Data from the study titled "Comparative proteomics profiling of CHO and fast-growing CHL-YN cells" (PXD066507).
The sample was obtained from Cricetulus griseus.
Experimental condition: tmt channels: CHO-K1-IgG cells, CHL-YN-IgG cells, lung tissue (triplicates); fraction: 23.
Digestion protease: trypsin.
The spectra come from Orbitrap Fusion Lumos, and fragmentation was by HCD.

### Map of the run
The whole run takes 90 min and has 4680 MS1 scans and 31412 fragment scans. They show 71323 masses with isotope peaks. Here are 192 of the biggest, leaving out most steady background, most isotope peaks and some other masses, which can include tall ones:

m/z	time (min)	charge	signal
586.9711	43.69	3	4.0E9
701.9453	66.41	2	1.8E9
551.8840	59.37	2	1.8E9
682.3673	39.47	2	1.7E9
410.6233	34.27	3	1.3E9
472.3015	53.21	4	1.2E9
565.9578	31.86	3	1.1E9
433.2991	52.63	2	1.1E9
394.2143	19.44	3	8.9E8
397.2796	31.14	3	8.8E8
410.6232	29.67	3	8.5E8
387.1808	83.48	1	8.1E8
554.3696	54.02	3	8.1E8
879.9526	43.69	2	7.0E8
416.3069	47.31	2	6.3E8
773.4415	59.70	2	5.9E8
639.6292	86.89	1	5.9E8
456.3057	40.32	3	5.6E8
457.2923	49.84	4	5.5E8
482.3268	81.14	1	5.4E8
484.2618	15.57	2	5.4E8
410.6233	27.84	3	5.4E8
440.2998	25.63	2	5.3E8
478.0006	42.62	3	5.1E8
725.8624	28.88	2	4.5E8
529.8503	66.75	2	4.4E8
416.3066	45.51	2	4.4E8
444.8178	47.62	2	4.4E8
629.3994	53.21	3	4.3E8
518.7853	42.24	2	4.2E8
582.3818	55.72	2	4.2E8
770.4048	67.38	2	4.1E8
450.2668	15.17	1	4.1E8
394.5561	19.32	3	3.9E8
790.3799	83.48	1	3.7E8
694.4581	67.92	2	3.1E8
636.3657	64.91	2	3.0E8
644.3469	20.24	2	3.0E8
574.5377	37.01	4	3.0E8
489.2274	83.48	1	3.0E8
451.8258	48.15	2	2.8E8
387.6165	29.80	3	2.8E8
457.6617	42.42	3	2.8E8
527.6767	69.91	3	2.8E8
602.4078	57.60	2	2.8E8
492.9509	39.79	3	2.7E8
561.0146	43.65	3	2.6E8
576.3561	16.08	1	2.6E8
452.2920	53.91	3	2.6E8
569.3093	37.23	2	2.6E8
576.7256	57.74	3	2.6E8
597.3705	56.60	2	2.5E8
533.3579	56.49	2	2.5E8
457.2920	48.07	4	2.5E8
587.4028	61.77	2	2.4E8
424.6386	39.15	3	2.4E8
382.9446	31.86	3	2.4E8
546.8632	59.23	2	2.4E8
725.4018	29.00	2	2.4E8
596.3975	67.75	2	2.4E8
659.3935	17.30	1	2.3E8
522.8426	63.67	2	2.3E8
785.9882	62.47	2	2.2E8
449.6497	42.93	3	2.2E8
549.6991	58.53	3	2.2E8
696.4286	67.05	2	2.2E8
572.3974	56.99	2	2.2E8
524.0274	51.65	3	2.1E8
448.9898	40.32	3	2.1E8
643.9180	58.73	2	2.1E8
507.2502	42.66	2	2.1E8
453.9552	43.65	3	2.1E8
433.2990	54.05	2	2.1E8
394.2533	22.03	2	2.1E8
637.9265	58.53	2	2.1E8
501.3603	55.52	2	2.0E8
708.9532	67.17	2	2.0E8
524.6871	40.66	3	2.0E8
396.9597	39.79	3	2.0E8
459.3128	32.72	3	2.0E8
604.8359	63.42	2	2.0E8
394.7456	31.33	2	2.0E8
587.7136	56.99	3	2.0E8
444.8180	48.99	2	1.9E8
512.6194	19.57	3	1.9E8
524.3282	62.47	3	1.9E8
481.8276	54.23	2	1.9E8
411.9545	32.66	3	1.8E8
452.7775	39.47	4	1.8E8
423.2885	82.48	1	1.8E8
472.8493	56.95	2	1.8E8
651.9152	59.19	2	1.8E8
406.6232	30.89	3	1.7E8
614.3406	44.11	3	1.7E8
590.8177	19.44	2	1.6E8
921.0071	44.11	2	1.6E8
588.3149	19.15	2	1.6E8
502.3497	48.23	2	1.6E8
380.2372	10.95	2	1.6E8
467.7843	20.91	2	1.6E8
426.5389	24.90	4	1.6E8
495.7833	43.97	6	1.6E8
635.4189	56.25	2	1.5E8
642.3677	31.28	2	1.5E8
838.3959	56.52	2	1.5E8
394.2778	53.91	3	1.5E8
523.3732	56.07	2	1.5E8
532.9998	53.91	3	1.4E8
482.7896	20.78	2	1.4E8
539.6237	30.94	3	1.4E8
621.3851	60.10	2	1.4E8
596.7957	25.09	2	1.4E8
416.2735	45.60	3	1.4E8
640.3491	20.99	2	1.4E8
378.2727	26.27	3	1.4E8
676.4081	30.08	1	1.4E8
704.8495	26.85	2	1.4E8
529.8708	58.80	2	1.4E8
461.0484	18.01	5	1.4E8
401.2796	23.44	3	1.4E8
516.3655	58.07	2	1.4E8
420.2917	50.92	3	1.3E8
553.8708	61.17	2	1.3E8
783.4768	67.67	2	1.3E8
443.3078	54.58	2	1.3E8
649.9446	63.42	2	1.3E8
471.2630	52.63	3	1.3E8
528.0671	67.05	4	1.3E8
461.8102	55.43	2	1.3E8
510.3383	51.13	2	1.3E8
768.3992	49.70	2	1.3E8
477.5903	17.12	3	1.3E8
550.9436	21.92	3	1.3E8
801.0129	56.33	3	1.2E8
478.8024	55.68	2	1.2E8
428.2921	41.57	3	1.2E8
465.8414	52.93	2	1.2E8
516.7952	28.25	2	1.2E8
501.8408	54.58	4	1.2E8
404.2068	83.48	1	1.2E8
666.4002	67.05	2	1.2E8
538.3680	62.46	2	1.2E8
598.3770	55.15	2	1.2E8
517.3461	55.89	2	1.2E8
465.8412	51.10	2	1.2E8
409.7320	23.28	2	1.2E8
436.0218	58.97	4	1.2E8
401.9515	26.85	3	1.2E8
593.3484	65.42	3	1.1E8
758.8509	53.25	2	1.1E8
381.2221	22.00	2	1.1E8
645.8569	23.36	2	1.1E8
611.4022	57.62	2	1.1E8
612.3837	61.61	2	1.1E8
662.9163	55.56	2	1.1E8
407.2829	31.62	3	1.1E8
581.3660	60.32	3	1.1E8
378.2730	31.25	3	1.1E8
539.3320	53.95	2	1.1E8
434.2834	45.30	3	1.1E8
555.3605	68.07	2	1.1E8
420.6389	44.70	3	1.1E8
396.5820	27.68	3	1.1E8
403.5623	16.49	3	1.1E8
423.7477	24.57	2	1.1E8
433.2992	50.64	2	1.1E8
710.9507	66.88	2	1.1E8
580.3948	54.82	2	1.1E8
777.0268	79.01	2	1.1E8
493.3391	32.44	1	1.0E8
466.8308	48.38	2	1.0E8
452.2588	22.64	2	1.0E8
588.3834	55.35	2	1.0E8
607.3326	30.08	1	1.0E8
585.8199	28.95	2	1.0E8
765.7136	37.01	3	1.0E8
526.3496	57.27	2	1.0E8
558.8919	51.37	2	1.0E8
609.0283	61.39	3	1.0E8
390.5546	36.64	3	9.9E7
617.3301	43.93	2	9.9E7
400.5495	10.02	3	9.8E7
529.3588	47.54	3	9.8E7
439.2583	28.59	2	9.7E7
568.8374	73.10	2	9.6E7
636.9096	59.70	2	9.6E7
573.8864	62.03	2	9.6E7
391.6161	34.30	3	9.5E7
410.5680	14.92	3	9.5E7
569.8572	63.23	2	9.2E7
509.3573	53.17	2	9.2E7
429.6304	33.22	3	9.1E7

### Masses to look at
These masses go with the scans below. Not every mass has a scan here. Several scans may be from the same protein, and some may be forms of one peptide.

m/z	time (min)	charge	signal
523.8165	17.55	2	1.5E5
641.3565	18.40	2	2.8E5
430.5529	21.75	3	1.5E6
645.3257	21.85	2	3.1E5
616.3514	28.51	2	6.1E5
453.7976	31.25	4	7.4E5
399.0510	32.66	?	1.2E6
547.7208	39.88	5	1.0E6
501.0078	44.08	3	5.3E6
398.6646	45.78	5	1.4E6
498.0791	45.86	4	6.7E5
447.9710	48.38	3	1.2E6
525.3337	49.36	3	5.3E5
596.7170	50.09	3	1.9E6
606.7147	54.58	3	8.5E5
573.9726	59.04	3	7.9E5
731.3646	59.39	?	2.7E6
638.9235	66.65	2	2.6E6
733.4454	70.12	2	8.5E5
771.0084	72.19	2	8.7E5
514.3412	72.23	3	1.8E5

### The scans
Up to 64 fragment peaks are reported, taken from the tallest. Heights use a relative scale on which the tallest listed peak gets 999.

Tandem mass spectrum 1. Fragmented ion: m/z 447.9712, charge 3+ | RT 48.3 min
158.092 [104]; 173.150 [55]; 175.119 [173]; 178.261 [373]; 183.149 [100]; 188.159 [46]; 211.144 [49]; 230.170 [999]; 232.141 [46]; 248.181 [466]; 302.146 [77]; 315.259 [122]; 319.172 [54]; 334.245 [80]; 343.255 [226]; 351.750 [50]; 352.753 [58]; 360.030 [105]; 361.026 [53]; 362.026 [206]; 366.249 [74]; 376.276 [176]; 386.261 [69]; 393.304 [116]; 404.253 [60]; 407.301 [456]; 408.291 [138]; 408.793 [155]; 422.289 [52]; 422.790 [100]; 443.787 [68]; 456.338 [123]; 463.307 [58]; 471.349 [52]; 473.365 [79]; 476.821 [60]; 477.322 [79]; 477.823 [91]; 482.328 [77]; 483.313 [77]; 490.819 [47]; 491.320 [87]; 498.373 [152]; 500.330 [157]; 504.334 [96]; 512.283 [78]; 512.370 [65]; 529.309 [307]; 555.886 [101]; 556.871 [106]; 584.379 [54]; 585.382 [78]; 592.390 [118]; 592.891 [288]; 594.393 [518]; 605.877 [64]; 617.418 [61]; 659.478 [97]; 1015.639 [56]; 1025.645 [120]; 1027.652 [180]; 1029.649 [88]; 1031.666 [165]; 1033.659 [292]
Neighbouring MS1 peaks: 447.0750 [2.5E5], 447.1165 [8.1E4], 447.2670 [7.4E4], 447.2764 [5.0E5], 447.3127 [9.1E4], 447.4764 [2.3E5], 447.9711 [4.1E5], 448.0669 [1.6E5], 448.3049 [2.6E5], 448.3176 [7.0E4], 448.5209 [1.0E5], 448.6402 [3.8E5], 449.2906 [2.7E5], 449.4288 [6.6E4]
Ion assignments: 175.12 (y1), 232.14 (y2), 319.17 (y3), 529.31 (y5), 443.79 (y6(2+)), 500.33 (y7(2+)), 343.26 (b1), 456.34 (b2), 407.30 (b3(2+)), 512.37 (b5(2+)), 555.89 (b6(2+)), 158.09 (y1-17), 302.15 (y3-17), 512.28 (y5-17), 491.32 (y7-18(2+)), 315.26 (a1), 230.17 (whole tag)
Likeliest peptide: [TMT6plex]-LLK[TMT6plex]PISGR
Confidence: 0.99
Source protein: Histone-lysine N-methyltransferase NSD2 (Nsd2, A0A8C2QEJ5)

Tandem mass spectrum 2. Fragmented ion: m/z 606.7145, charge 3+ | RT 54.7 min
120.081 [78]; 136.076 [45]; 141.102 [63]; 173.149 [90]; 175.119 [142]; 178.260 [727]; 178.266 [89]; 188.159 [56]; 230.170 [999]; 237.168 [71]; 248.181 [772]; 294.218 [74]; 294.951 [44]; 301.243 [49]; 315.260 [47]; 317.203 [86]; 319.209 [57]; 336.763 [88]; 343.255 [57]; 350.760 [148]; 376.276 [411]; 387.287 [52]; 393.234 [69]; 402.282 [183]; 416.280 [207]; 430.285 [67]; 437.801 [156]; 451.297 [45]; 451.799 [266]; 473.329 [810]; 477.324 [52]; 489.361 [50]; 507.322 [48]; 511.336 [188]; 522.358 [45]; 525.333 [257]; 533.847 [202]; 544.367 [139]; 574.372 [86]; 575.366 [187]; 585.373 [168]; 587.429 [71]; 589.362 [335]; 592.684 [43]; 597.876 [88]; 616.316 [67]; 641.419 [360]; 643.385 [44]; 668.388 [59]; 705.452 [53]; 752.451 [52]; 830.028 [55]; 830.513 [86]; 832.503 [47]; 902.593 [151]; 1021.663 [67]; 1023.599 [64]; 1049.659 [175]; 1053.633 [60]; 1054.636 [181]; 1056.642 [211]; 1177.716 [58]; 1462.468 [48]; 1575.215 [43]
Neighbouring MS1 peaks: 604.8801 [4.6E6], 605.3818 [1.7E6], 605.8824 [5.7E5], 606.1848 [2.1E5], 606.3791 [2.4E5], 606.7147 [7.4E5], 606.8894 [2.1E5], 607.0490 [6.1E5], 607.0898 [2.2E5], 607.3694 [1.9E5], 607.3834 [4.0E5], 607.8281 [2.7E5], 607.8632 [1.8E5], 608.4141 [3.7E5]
Ion assignments: 376.28 (y1), 473.33 (y2), 237.17 (y2(2+)), 544.37 (y3), 641.42 (y4), 587.43 (b1), 294.22 (b1(2+)), 350.76 (b2(2+)), 416.28 (b3(2+)), 902.59 (b4), 451.80 (b4(2+)), 1049.66 (b5), 525.33 (b5(2+)), 1177.72 (b6), 589.36 (b6(2+)), 752.45 (y5-17), 1021.66 (a5), 120.08 (Imm-F), 230.17 (whole tag)
Likeliest peptide: [TMT6plex]-K[TMT6plex]LMAFQPAPK[TMT6plex]
Confidence: 0.99
Source protein: Pyrroline-5-carboxylate reductase (Pycr2, G3HV63)

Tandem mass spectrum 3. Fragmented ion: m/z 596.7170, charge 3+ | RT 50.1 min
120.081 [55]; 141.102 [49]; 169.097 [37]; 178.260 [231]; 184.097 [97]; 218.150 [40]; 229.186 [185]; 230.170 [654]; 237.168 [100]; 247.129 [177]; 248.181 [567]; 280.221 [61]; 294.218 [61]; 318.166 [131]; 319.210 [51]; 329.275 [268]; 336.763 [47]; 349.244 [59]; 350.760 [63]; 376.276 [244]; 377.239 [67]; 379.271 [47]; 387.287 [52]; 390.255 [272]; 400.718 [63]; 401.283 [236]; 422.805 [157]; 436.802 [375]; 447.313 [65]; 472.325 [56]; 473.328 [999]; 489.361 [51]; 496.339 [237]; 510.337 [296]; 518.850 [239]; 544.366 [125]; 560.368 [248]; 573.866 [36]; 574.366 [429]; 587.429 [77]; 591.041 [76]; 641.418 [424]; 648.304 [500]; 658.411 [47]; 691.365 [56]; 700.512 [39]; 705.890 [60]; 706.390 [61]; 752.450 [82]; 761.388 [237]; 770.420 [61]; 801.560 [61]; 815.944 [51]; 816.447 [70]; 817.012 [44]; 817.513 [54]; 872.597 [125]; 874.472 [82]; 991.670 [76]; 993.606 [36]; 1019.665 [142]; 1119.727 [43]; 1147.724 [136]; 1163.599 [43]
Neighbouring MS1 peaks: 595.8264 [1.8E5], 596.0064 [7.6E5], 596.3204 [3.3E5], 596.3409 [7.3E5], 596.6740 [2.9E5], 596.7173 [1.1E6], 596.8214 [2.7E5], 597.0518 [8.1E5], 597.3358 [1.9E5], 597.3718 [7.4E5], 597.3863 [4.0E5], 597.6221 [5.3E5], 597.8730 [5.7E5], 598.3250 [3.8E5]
Ion assignments: 376.28 (y1), 473.33 (y2), 237.17 (y2(2+)), 544.37 (y3), 641.42 (y4), 587.43 (b1), 294.22 (b1(2+)), 700.51 (b2), 350.76 (b2(2+)), 801.56 (b3), 401.28 (b3(2+)), 872.60 (b4), 436.80 (b4(2+)), 1019.67 (b5), 510.34 (b5(2+)), 1147.72 (b6), 574.37 (b6(2+)), 658.41 (b8(2+)), 752.45 (y5-17), 991.67 (a5), 1119.73 (a6), 591.04 (parent-17(3+)), 141.10 (int. PA-28), 169.10 (int. PA), 120.08 (Imm-F), 230.17 (whole tag)
Likeliest peptide: [TMT6plex]-K[TMT6plex]LTAFQPAPK[TMT6plex]
Confidence: 0.99
Source protein: a variant or close relative of Pyrroline-5-carboxylate reductase (Pycr2, G3HV63)

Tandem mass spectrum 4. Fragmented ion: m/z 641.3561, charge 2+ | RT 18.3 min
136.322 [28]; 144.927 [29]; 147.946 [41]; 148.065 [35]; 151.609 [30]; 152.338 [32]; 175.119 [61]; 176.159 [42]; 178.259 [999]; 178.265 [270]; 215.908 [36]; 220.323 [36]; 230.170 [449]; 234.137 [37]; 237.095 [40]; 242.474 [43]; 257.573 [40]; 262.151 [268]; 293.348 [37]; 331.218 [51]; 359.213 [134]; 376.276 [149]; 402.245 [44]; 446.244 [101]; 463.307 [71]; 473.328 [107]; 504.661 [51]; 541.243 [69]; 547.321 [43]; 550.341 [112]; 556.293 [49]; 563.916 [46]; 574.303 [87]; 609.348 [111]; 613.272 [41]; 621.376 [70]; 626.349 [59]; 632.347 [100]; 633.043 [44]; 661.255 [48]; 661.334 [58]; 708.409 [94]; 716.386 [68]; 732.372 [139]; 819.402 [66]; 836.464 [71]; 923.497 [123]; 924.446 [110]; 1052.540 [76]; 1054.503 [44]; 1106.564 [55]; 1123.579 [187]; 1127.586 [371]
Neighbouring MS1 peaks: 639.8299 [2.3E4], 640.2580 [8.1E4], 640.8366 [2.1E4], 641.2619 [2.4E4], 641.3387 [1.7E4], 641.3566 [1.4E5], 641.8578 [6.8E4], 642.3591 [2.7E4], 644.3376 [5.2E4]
Ion assignments: 376.28 (y1), 463.31 (y2), 550.34 (y3), 621.38 (y4), 708.41 (y5), 836.46 (y6), 923.50 (y7), 359.21 (b1), 446.24 (b2), 574.30 (b3), 661.33 (b4), 732.37 (b5), 819.40 (b6), 556.29 (b3-18), 331.22 (a1), 632.35 (parent-18(2+)), 230.17 (whole tag)
Likeliest peptide: [TMT6plex]-ESQSASSK[TMT6plex]
Confidence: 0.99
Source protein: MBT domain-containing protein 1 isoform X1 (Mbtd1, A0A9J7H251)

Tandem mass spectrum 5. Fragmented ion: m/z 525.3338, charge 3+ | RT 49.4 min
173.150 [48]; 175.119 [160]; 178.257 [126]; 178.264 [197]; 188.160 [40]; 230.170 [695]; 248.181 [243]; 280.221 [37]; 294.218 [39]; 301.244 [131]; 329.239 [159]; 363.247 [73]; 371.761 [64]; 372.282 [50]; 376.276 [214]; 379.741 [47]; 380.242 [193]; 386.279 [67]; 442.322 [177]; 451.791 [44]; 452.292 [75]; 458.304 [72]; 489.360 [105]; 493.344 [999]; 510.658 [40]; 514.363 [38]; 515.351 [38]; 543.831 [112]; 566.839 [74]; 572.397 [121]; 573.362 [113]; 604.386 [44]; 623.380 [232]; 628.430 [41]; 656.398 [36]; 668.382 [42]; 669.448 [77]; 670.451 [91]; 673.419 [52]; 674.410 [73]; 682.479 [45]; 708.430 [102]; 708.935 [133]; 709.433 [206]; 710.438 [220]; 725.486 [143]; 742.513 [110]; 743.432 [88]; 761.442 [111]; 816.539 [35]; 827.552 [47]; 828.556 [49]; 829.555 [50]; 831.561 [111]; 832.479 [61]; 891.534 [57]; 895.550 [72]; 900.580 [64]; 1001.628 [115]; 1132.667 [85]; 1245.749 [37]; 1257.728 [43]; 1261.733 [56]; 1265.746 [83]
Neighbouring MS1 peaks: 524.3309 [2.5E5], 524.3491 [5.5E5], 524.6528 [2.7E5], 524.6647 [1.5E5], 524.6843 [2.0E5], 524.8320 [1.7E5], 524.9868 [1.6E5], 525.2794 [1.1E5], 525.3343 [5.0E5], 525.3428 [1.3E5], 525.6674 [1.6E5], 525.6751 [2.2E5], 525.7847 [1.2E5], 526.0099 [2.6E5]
Ion assignments: 175.12 (y1), 742.51 (y4), 371.76 (y4(2+)), 900.58 (y6), 1001.63 (y7), 1132.67 (y8), 566.84 (y8(2+)), 1245.75 (y9), 623.38 (y9(2+)), 329.24 (b1), 442.32 (b2), 573.36 (b3), 674.41 (b4), 761.44 (b5), 832.48 (b6), 514.36 (y2-18), 515.35 (y2-17), 628.43 (y3-17), 725.49 (y4-17), 363.25 (y4-17(2+)), 656.40 (b4-18), 743.43 (b5-18), 301.24 (a1), 230.17 (whole tag)
Likeliest peptide: [TMT6plex]-VIMTSAPLK[TMT6plex]R
Confidence: 0.99
Source protein: MLX interacting protein (Mlxip, A0A8C2MLJ8)

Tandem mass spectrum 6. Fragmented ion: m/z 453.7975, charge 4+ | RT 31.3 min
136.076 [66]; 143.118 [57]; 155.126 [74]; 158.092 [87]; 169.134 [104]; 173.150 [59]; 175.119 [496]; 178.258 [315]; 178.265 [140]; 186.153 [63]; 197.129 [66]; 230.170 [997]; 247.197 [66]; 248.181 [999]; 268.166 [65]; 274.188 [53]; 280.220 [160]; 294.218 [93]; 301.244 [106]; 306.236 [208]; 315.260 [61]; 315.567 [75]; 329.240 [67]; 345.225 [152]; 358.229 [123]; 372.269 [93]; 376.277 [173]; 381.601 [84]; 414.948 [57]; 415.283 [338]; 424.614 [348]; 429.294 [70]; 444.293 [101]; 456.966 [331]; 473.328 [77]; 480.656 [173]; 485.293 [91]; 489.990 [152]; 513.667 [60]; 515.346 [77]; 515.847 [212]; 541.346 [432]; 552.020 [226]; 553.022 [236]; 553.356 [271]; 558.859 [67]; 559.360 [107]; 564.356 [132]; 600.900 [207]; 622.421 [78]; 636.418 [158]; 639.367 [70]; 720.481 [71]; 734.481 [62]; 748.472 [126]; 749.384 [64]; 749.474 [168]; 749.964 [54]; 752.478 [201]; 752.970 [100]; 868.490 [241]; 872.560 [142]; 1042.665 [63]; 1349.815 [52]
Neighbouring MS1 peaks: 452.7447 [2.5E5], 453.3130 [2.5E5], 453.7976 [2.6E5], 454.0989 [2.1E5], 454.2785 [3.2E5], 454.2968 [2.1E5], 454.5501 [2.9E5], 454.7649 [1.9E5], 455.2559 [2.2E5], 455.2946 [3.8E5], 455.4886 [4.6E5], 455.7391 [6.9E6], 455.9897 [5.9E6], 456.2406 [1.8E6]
Ion assignments: 175.12 (y1), 274.19 (y2), 345.23 (y3), 444.29 (y4), 541.35 (y5), 868.49 (y8), 294.22 (b1(2+)), 315.57 (b2(3+)), 381.60 (b4(3+)), 636.42 (b5(2+)), 424.61 (b5(3+)), 456.97 (b6(3+)), 734.48 (b7(2+)), 489.99 (b7(3+)), 513.67 (b8(3+)), 158.09 (y1-17), 268.17 (int. PVA), 230.17 (whole tag)
Likeliest peptide: [TMT6plex]-K[TMT6plex]K[TMT6plex]PTEPVAVR
Confidence: 0.99
Source protein: Putative small subunit processome component 20 like protein (H671_1g1908, A0A061IKS1)

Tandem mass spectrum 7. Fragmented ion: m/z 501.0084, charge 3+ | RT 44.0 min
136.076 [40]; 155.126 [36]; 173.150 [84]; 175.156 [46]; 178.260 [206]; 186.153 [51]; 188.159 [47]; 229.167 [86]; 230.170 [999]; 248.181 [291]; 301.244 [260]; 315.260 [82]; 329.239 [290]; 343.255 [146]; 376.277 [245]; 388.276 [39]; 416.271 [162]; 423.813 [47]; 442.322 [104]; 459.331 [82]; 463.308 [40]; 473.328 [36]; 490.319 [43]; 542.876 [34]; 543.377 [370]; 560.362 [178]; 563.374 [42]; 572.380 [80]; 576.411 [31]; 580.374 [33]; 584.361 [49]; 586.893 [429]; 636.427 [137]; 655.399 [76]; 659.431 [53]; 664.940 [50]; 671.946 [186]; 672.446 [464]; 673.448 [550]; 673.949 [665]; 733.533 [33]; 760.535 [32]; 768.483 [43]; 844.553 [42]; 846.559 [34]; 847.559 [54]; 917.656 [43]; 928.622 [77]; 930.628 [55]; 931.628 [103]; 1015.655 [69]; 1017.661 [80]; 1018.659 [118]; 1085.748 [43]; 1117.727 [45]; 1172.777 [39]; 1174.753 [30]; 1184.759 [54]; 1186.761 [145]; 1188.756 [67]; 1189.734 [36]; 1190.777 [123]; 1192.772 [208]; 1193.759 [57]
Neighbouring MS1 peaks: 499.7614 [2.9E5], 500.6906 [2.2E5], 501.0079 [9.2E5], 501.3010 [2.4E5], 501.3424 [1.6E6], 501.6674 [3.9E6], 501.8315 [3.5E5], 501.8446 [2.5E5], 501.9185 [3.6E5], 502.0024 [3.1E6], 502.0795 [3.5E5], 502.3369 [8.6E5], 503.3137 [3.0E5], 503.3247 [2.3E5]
Ion assignments: 376.28 (y1), 733.53 (y2), 423.81 (y3(2+)), 917.66 (y4), 459.33 (y4(2+)), 1085.75 (y6), 543.38 (y6(2+)), 1172.78 (y7), 586.89 (y7(2+)), 329.24 (b1), 416.27 (b2), 584.36 (b4), 655.40 (b5), 768.48 (b6), 563.37 (b7(2+)), 301.24 (a1), 388.28 (a2), 230.17 (whole tag)
Likeliest peptide: [TMT6plex]-VSPAALK[TMT6plex]K[TMT6plex]
Confidence: 0.65
Runners-up: [TMT6plex]-VSPAAIK[TMT6plex]K[TMT6plex] (prob. 0.30)
The I/L forms fit the peaks equally well.
Source protein: Pyrroline-5-carboxylate reductase (Pycr2, G3HV63)

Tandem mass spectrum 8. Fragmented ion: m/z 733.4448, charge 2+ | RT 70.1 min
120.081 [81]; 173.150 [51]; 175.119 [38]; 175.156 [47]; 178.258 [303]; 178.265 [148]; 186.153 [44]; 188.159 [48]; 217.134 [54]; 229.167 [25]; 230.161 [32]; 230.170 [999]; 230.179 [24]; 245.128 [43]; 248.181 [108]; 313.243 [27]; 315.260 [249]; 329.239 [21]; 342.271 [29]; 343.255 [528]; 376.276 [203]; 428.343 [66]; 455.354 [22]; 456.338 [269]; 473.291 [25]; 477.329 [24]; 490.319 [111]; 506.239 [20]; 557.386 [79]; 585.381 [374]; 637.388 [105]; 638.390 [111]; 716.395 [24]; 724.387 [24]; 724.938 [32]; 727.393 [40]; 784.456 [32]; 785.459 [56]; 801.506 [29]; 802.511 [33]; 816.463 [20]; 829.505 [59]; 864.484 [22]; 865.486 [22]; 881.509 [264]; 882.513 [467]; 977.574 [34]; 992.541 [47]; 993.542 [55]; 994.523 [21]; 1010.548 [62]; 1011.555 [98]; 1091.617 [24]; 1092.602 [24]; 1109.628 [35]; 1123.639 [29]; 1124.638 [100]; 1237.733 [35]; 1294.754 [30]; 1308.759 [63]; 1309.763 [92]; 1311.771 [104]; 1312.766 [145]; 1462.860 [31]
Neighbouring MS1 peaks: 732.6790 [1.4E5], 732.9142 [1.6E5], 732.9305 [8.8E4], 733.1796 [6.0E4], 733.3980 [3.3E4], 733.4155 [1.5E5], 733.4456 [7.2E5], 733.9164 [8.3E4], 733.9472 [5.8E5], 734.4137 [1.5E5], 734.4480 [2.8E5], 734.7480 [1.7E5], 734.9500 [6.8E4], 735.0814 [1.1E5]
Ion assignments: 376.28 (y1), 490.32 (y2), 637.39 (y3), 784.46 (y4), 881.51 (y5), 1010.55 (y6), 1123.64 (y7), 343.26 (b1), 456.34 (b2), 585.38 (b3), 829.51 (b5), 473.29 (y2-17), 864.48 (y5-17), 992.54 (y6-18), 315.26 (a1), 428.34 (a2), 557.39 (a3), 801.51 (a5), 724.94 (parent-17(2+)), 217.13 (int. PF-28), 245.13 (int. PF), 506.24 (int. PFFN), 120.08 (Imm-F), 230.17 (whole tag), 865.49 (y5-17 M+1), 993.54 (y6-18 M+1)
Likeliest peptide: [TMT6plex]-LIEPFFNK[TMT6plex]
Confidence: 0.99
Source protein: Poly(A)-specific ribonuclease PARN (Parn, A0A9J7GF52)

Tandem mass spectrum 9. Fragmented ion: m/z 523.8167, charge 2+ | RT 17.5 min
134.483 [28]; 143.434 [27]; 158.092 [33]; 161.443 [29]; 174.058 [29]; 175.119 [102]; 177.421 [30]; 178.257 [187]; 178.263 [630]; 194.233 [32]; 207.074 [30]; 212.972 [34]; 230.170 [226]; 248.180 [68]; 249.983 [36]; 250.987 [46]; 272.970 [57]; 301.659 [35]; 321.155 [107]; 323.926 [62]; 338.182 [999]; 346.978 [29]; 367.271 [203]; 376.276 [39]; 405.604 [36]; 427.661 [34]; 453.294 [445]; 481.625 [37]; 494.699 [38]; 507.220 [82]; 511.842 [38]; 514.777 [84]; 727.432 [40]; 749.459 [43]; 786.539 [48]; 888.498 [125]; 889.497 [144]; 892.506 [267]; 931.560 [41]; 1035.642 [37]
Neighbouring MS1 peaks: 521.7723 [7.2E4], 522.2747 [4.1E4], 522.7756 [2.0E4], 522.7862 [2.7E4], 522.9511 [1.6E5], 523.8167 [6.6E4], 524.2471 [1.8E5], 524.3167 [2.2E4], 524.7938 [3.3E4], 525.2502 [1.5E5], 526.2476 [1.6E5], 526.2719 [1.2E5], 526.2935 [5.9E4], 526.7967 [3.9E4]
Ion assignments: none
Likeliest peptide: no peptide assigned

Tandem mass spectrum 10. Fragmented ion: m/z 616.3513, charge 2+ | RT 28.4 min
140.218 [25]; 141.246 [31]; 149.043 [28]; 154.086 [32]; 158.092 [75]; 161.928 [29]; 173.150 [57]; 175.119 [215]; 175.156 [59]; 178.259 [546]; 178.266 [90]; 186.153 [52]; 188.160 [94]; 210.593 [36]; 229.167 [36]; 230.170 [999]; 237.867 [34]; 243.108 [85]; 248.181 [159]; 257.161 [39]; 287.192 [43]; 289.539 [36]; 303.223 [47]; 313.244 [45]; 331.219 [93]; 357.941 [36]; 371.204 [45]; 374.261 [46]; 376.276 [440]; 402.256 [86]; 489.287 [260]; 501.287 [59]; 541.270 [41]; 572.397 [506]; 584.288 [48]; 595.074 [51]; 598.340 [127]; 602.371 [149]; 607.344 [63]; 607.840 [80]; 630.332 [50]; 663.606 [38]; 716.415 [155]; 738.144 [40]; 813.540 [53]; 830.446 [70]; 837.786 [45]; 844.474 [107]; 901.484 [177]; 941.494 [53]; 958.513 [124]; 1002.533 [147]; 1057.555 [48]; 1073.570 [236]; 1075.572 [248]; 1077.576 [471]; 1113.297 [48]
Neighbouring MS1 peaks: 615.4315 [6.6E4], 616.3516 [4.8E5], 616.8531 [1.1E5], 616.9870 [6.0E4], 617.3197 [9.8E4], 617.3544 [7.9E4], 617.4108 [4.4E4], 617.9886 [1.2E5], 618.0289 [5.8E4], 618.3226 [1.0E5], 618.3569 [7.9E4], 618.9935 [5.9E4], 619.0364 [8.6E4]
Ion assignments: 175.12 (y1), 630.33 (y5), 830.45 (y7), 901.48 (y8), 331.22 (b1), 402.26 (b2), 489.29 (b3), 602.37 (b4), 716.42 (b5), 844.47 (b6), 958.51 (b7), 158.09 (y1-17), 257.16 (y2-17), 371.20 (y3-17), 941.49 (b7-17), 303.22 (a1), 374.26 (a2), 607.34 (parent-18(2+)), 607.84 (parent-17(2+)), 230.17 (whole tag)
Likeliest peptide: [TMT6plex]-TASINQNVR
Confidence: 0.99
Source protein: Kinesin-like protein (Kif18a, A0A9J7GAU1)

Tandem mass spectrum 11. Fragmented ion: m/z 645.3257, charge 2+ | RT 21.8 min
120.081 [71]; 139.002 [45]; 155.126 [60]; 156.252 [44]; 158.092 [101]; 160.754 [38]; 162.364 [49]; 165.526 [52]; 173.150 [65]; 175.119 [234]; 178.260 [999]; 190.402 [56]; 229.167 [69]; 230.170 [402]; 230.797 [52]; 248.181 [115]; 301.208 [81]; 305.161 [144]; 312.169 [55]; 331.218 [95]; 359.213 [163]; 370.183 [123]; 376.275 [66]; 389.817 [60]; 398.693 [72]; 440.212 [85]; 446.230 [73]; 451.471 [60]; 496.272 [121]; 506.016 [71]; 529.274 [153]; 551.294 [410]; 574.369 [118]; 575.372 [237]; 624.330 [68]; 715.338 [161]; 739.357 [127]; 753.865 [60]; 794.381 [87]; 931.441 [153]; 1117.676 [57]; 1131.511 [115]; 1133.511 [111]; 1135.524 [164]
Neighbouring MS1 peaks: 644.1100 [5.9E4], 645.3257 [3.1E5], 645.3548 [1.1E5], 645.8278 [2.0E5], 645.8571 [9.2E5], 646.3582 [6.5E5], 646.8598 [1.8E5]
Ion assignments: 175.12 (y1), 551.29 (y5), 794.38 (y7), 931.44 (y8), 359.21 (b1), 496.27 (b2), 624.33 (b3), 739.36 (b4), 370.18 (b4(2+)), 398.69 (b5(2+)), 158.09 (y1-17), 305.16 (y2-17), 440.21 (b6-18(2+)), 331.22 (a1), 120.08 (Imm-F), 230.17 (whole tag)
Likeliest peptide: [TMT6plex]-EHQDGTAFR
Confidence: 0.99
Source protein: Histone-lysine N-methyltransferase NSD2 (Nsd2, A0A8C2QEJ5)

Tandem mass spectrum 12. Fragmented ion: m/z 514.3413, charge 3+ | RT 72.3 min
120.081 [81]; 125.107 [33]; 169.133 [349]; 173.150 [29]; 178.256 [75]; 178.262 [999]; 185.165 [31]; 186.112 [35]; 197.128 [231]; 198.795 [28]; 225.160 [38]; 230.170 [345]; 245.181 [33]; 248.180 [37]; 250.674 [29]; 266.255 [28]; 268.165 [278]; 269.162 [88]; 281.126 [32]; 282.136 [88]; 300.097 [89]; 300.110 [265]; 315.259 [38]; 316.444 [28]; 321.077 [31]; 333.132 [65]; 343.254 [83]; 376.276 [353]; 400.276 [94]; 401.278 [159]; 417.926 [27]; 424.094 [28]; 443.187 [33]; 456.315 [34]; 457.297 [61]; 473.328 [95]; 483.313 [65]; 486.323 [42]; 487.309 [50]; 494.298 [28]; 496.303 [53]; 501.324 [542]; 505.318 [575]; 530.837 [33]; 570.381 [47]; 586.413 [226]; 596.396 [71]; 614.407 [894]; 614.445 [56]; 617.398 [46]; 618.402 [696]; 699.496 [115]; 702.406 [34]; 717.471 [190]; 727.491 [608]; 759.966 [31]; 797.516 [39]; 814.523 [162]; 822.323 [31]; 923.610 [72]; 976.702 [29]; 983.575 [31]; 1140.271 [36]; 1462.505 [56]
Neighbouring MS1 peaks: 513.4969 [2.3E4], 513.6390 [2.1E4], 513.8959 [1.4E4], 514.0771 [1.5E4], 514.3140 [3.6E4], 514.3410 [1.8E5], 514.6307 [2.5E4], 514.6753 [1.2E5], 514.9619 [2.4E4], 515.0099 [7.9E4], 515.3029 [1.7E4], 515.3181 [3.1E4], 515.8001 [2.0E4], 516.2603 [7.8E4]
Ion assignments: 376.28 (y1), 505.32 (y2), 618.40 (y3), 717.47 (y4), 814.52 (y5), 343.25 (b1), 400.28 (b2), 501.32 (b3), 614.41 (b4), 727.49 (b5), 923.61 (b7), 487.31 (y2-18), 483.31 (b3-18), 596.40 (b4-18), 315.26 (a1), 473.33 (a3), 586.41 (a4), 699.50 (a5), 169.13 (int. PV-28), 197.13 (int. PV), 230.17 (whole tag)
Likeliest peptide: [TMT6plex]-LGTLLPVIEK[TMT6plex]
Confidence: 0.99
Source protein: Putative small subunit processome component 20 like protein (H671_1g1908, A0A061IKS1)

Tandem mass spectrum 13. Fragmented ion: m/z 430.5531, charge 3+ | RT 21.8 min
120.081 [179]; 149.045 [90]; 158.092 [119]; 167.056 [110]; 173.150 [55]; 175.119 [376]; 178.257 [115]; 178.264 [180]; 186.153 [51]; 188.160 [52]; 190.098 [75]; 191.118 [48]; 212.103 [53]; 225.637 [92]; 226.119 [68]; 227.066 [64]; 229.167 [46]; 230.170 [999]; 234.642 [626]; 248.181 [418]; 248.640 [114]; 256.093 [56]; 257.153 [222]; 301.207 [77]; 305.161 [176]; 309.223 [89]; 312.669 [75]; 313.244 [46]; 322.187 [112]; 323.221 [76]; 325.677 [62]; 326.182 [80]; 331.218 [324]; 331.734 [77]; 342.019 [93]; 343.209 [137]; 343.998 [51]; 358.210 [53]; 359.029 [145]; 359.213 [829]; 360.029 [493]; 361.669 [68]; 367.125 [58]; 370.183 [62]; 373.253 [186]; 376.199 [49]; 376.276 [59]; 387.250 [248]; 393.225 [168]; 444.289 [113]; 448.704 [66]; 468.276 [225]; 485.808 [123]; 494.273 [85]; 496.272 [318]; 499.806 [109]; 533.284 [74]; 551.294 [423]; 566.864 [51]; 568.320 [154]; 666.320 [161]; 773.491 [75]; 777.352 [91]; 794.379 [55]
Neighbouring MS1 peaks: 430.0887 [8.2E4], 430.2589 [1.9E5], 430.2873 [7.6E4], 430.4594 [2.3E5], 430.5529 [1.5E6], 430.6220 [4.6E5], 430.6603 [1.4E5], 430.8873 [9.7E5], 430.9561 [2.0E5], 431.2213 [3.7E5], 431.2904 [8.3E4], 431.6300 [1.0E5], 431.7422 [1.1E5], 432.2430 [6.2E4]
The same neutral mass as scan 11, at another charge and at about the same time. Recurring here: that scan's b1, b2, b4(2+), y1, y5 and y7.
Ion assignments: 175.12 (y1), 322.19 (y2), 393.23 (y3), 494.27 (y4), 551.29 (y5), 666.32 (y6), 794.38 (y7), 359.21 (b1), 496.27 (b2), 248.64 (b2(2+)), 312.67 (b3(2+)), 370.18 (b4(2+)), 158.09 (y1-17), 305.16 (y2-17), 376.20 (y3-17), 533.28 (y5-18), 777.35 (y7-17), 361.67 (b4-17(2+)), 331.22 (a1), 468.28 (a2), 120.08 (Imm-F), 230.17 (whole tag)
Likeliest peptide: [TMT6plex]-EHQDGTAFR
Confidence: 0.99
Source protein: Histone-lysine N-methyltransferase NSD2 (Nsd2, A0A8C2QEJ5)

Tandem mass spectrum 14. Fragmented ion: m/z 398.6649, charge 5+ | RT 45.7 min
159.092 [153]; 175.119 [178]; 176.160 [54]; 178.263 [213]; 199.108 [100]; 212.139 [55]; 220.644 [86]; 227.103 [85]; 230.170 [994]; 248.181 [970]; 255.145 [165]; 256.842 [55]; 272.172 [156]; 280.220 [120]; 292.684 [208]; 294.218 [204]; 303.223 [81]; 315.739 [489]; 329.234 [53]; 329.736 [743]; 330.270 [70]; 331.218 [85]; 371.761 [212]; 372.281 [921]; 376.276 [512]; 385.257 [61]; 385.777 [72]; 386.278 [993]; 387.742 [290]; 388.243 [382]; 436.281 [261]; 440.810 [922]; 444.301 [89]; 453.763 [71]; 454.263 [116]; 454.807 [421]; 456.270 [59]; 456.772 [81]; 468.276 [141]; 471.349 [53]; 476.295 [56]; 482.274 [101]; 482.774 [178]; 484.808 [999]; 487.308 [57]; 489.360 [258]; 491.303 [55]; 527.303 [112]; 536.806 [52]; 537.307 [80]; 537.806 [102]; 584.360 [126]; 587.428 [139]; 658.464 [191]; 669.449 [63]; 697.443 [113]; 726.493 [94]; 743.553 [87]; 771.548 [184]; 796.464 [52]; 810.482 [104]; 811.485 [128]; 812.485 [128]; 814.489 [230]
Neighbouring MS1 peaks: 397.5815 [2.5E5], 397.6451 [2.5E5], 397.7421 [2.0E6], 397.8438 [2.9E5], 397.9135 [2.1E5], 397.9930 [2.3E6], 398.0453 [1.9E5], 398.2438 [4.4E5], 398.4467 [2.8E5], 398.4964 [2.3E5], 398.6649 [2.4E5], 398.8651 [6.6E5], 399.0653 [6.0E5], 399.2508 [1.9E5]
Ion assignments: 175.12 (y1), 272.17 (y2), 385.26 (y3), 371.76 (y4(2+)), 436.28 (y5(2+)), 484.81 (y6(2+)), 587.43 (b1), 294.22 (b1(2+)), 658.46 (b2), 329.74 (b2(2+)), 771.55 (b3), 386.28 (b3(2+)), 454.81 (b4(2+)), 255.15 (y2-17), 476.30 (y6-17(2+)), 743.55 (a3), 199.11 (int. PE-28), 227.10 (int. PE), 471.35 (int. K[TMT6plex]L), 487.31 (int. EK[TMT6plex]), 584.36 (int. PEK[TMT6plex]), 697.44 (int. IPEK[TMT6plex]), 230.17 (whole tag)
Likeliest peptide: [TMT6plex]-K[TMT6plex]ALHIPEK[TMT6plex]LPR
Confidence: 0.99
Source protein: Carboxypeptidase (Ctsa, A0A8C2MCT4)

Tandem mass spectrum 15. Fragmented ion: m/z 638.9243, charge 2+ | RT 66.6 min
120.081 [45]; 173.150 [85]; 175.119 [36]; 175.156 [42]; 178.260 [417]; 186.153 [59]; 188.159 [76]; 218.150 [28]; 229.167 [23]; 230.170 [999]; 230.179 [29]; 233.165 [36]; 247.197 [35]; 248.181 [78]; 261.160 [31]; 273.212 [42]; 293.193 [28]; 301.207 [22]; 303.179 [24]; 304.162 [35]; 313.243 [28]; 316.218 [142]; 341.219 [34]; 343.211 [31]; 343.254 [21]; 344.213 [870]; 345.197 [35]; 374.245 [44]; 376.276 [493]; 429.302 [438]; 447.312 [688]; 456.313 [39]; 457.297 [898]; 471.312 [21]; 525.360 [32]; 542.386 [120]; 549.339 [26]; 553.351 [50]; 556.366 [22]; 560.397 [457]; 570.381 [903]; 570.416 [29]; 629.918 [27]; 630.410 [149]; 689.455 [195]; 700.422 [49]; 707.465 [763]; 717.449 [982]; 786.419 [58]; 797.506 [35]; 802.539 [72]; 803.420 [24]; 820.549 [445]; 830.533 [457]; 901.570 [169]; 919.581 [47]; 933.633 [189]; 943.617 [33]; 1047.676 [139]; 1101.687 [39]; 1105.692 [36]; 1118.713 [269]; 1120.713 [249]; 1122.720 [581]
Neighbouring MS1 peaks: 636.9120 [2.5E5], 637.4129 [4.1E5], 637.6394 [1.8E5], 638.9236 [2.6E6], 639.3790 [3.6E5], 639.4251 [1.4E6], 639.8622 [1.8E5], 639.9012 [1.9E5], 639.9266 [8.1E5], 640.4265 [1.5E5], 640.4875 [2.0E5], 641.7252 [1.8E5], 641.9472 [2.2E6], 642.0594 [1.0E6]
Ion assignments: 376.28 (y1), 447.31 (y2), 560.40 (y3), 707.47 (y4), 820.55 (y5), 933.63 (y6), 344.21 (b1), 457.30 (b2), 570.38 (b3), 717.45 (b4), 830.53 (b5), 901.57 (b6), 689.46 (y4-18), 553.35 (b3-17), 700.42 (b4-17), 316.22 (a1), 429.30 (a2), 542.39 (a3), 802.54 (a5), 629.92 (parent-18(2+)), 630.41 (parent-17(2+)), 233.17 (int. LF-28), 261.16 (int. LF), 374.25 (int. LLF), 120.08 (Imm-F), 230.17 (whole tag)
Likeliest peptide: [TMT6plex]-NLLFIAK[TMT6plex]
Confidence: 0.99
Source protein: Putative small subunit processome component 20 like protein (H671_1g1908, A0A061IKS1)

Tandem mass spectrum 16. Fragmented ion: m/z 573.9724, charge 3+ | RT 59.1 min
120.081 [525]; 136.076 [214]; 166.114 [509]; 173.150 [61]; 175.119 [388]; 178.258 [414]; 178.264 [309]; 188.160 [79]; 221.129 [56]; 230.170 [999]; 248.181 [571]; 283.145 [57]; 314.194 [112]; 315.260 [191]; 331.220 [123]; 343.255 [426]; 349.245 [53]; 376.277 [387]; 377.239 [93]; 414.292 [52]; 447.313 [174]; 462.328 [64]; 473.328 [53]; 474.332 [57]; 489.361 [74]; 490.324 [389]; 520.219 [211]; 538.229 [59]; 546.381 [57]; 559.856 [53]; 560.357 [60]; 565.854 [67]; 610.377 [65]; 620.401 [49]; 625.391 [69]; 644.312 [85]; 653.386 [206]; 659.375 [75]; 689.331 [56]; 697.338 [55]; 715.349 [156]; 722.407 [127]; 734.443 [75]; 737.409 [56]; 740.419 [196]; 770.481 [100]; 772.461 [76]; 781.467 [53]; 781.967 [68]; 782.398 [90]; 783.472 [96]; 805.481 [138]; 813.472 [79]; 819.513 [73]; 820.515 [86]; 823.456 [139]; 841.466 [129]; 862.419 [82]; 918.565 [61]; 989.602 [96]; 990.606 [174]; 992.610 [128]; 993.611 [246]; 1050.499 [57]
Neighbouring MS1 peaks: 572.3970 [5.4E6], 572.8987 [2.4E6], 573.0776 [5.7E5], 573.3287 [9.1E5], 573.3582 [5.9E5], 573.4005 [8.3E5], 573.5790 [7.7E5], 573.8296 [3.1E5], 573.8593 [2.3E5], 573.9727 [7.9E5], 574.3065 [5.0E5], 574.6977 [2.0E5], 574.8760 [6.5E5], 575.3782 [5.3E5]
Ion assignments: 175.12 (y1), 331.22 (y2), 166.11 (y2(2+)), 689.33 (y11(2+)), 343.26 (b1), 490.32 (b2), 653.39 (b3), 740.42 (b4), 841.47 (b5), 314.19 (y2-17), 644.31 (y5-17), 715.35 (y6-17), 862.42 (y7-17), 1050.50 (y9-17), 722.41 (b4-18), 823.46 (b5-18), 315.26 (a1), 462.33 (a2), 625.39 (a3), 813.47 (a5), 120.08 (Imm-F), 136.08 (Imm-Y), 230.17 (whole tag)
Likeliest peptide: [TMT6plex]-LFYSTFATNDRR
Confidence: 0.99
Source protein: Enoyl-CoA hydratase, mitochondrial (Echs1, A0A9J7FPH4)

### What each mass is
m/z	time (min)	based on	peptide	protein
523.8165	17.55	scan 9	unknown	-
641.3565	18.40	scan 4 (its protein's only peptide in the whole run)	[TMT6plex]-ESQSASSK[TMT6plex]	Mbtd1 (rests on one peptide)
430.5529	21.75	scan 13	[TMT6plex]-EHQDGTAFR	Nsd2
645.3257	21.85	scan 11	[TMT6plex]-EHQDGTAFR	Nsd2
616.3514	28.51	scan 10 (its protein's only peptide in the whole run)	[TMT6plex]-TASINQNVR	Kif18a (rests on one peptide)
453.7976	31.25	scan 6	[TMT6plex]-K[TMT6plex]K[TMT6plex]PTEPVAVR	Putative small subunit processome component 20 like protein (A0A061IKS1)
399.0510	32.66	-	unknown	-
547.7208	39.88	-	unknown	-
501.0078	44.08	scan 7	[TMT6plex]-VSPAALK[TMT6plex]K[TMT6plex] (I or L uncertain)	Pycr2
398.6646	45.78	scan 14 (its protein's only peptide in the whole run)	[TMT6plex]-K[TMT6plex]ALHIPEK[TMT6plex]LPR	Ctsa (rests on one peptide)
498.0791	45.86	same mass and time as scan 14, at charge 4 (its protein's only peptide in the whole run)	[TMT6plex]-K[TMT6plex]ALHIPEK[TMT6plex]LPR	Ctsa (rests on one peptide)
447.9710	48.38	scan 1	[TMT6plex]-LLK[TMT6plex]PISGR	Nsd2
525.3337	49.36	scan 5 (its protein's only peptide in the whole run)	[TMT6plex]-VIMTSAPLK[TMT6plex]R	Mlxip (rests on one peptide)
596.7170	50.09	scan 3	[TMT6plex]-K[TMT6plex]LTAFQPAPK[TMT6plex]	a variant or close relative of Pycr2
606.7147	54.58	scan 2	[TMT6plex]-K[TMT6plex]LMAFQPAPK[TMT6plex]	Pycr2
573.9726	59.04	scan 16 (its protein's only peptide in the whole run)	[TMT6plex]-LFYSTFATNDRR	Echs1 (rests on one peptide)
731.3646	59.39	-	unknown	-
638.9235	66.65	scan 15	[TMT6plex]-NLLFIAK[TMT6plex]	Putative small subunit processome component 20 like protein (A0A061IKS1)
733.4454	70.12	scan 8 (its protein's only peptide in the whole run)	[TMT6plex]-LIEPFFNK[TMT6plex]	Parn (rests on one peptide)
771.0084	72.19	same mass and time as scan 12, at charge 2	[TMT6plex]-LGTLLPVIEK[TMT6plex]	Putative small subunit processome component 20 like protein (A0A061IKS1)
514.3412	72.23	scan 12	[TMT6plex]-LGTLLPVIEK[TMT6plex]	Putative small subunit processome component 20 like protein (A0A061IKS1)

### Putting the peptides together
- Scans 1, 11 and 13: 2 peptides of Histone-lysine N-methyltransferase NSD2 (Nsd2, A0A8C2QEJ5). These scans cover residues 309-316 and 1305-1313 of its 1364 residues.
- Scans 2, 3 and 7: 3 peptides of Pyrroline-5-carboxylate reductase (Pycr2, G3HV63) or of its close relatives.
- Scans 6, 12 and 15: 3 peptides of Putative small subunit processome component 20 like protein (H671_1g1908, A0A061IKS1). These scans cover residues 2408-2417, 2515-2524 and 2561-2567 of its 2793 residues.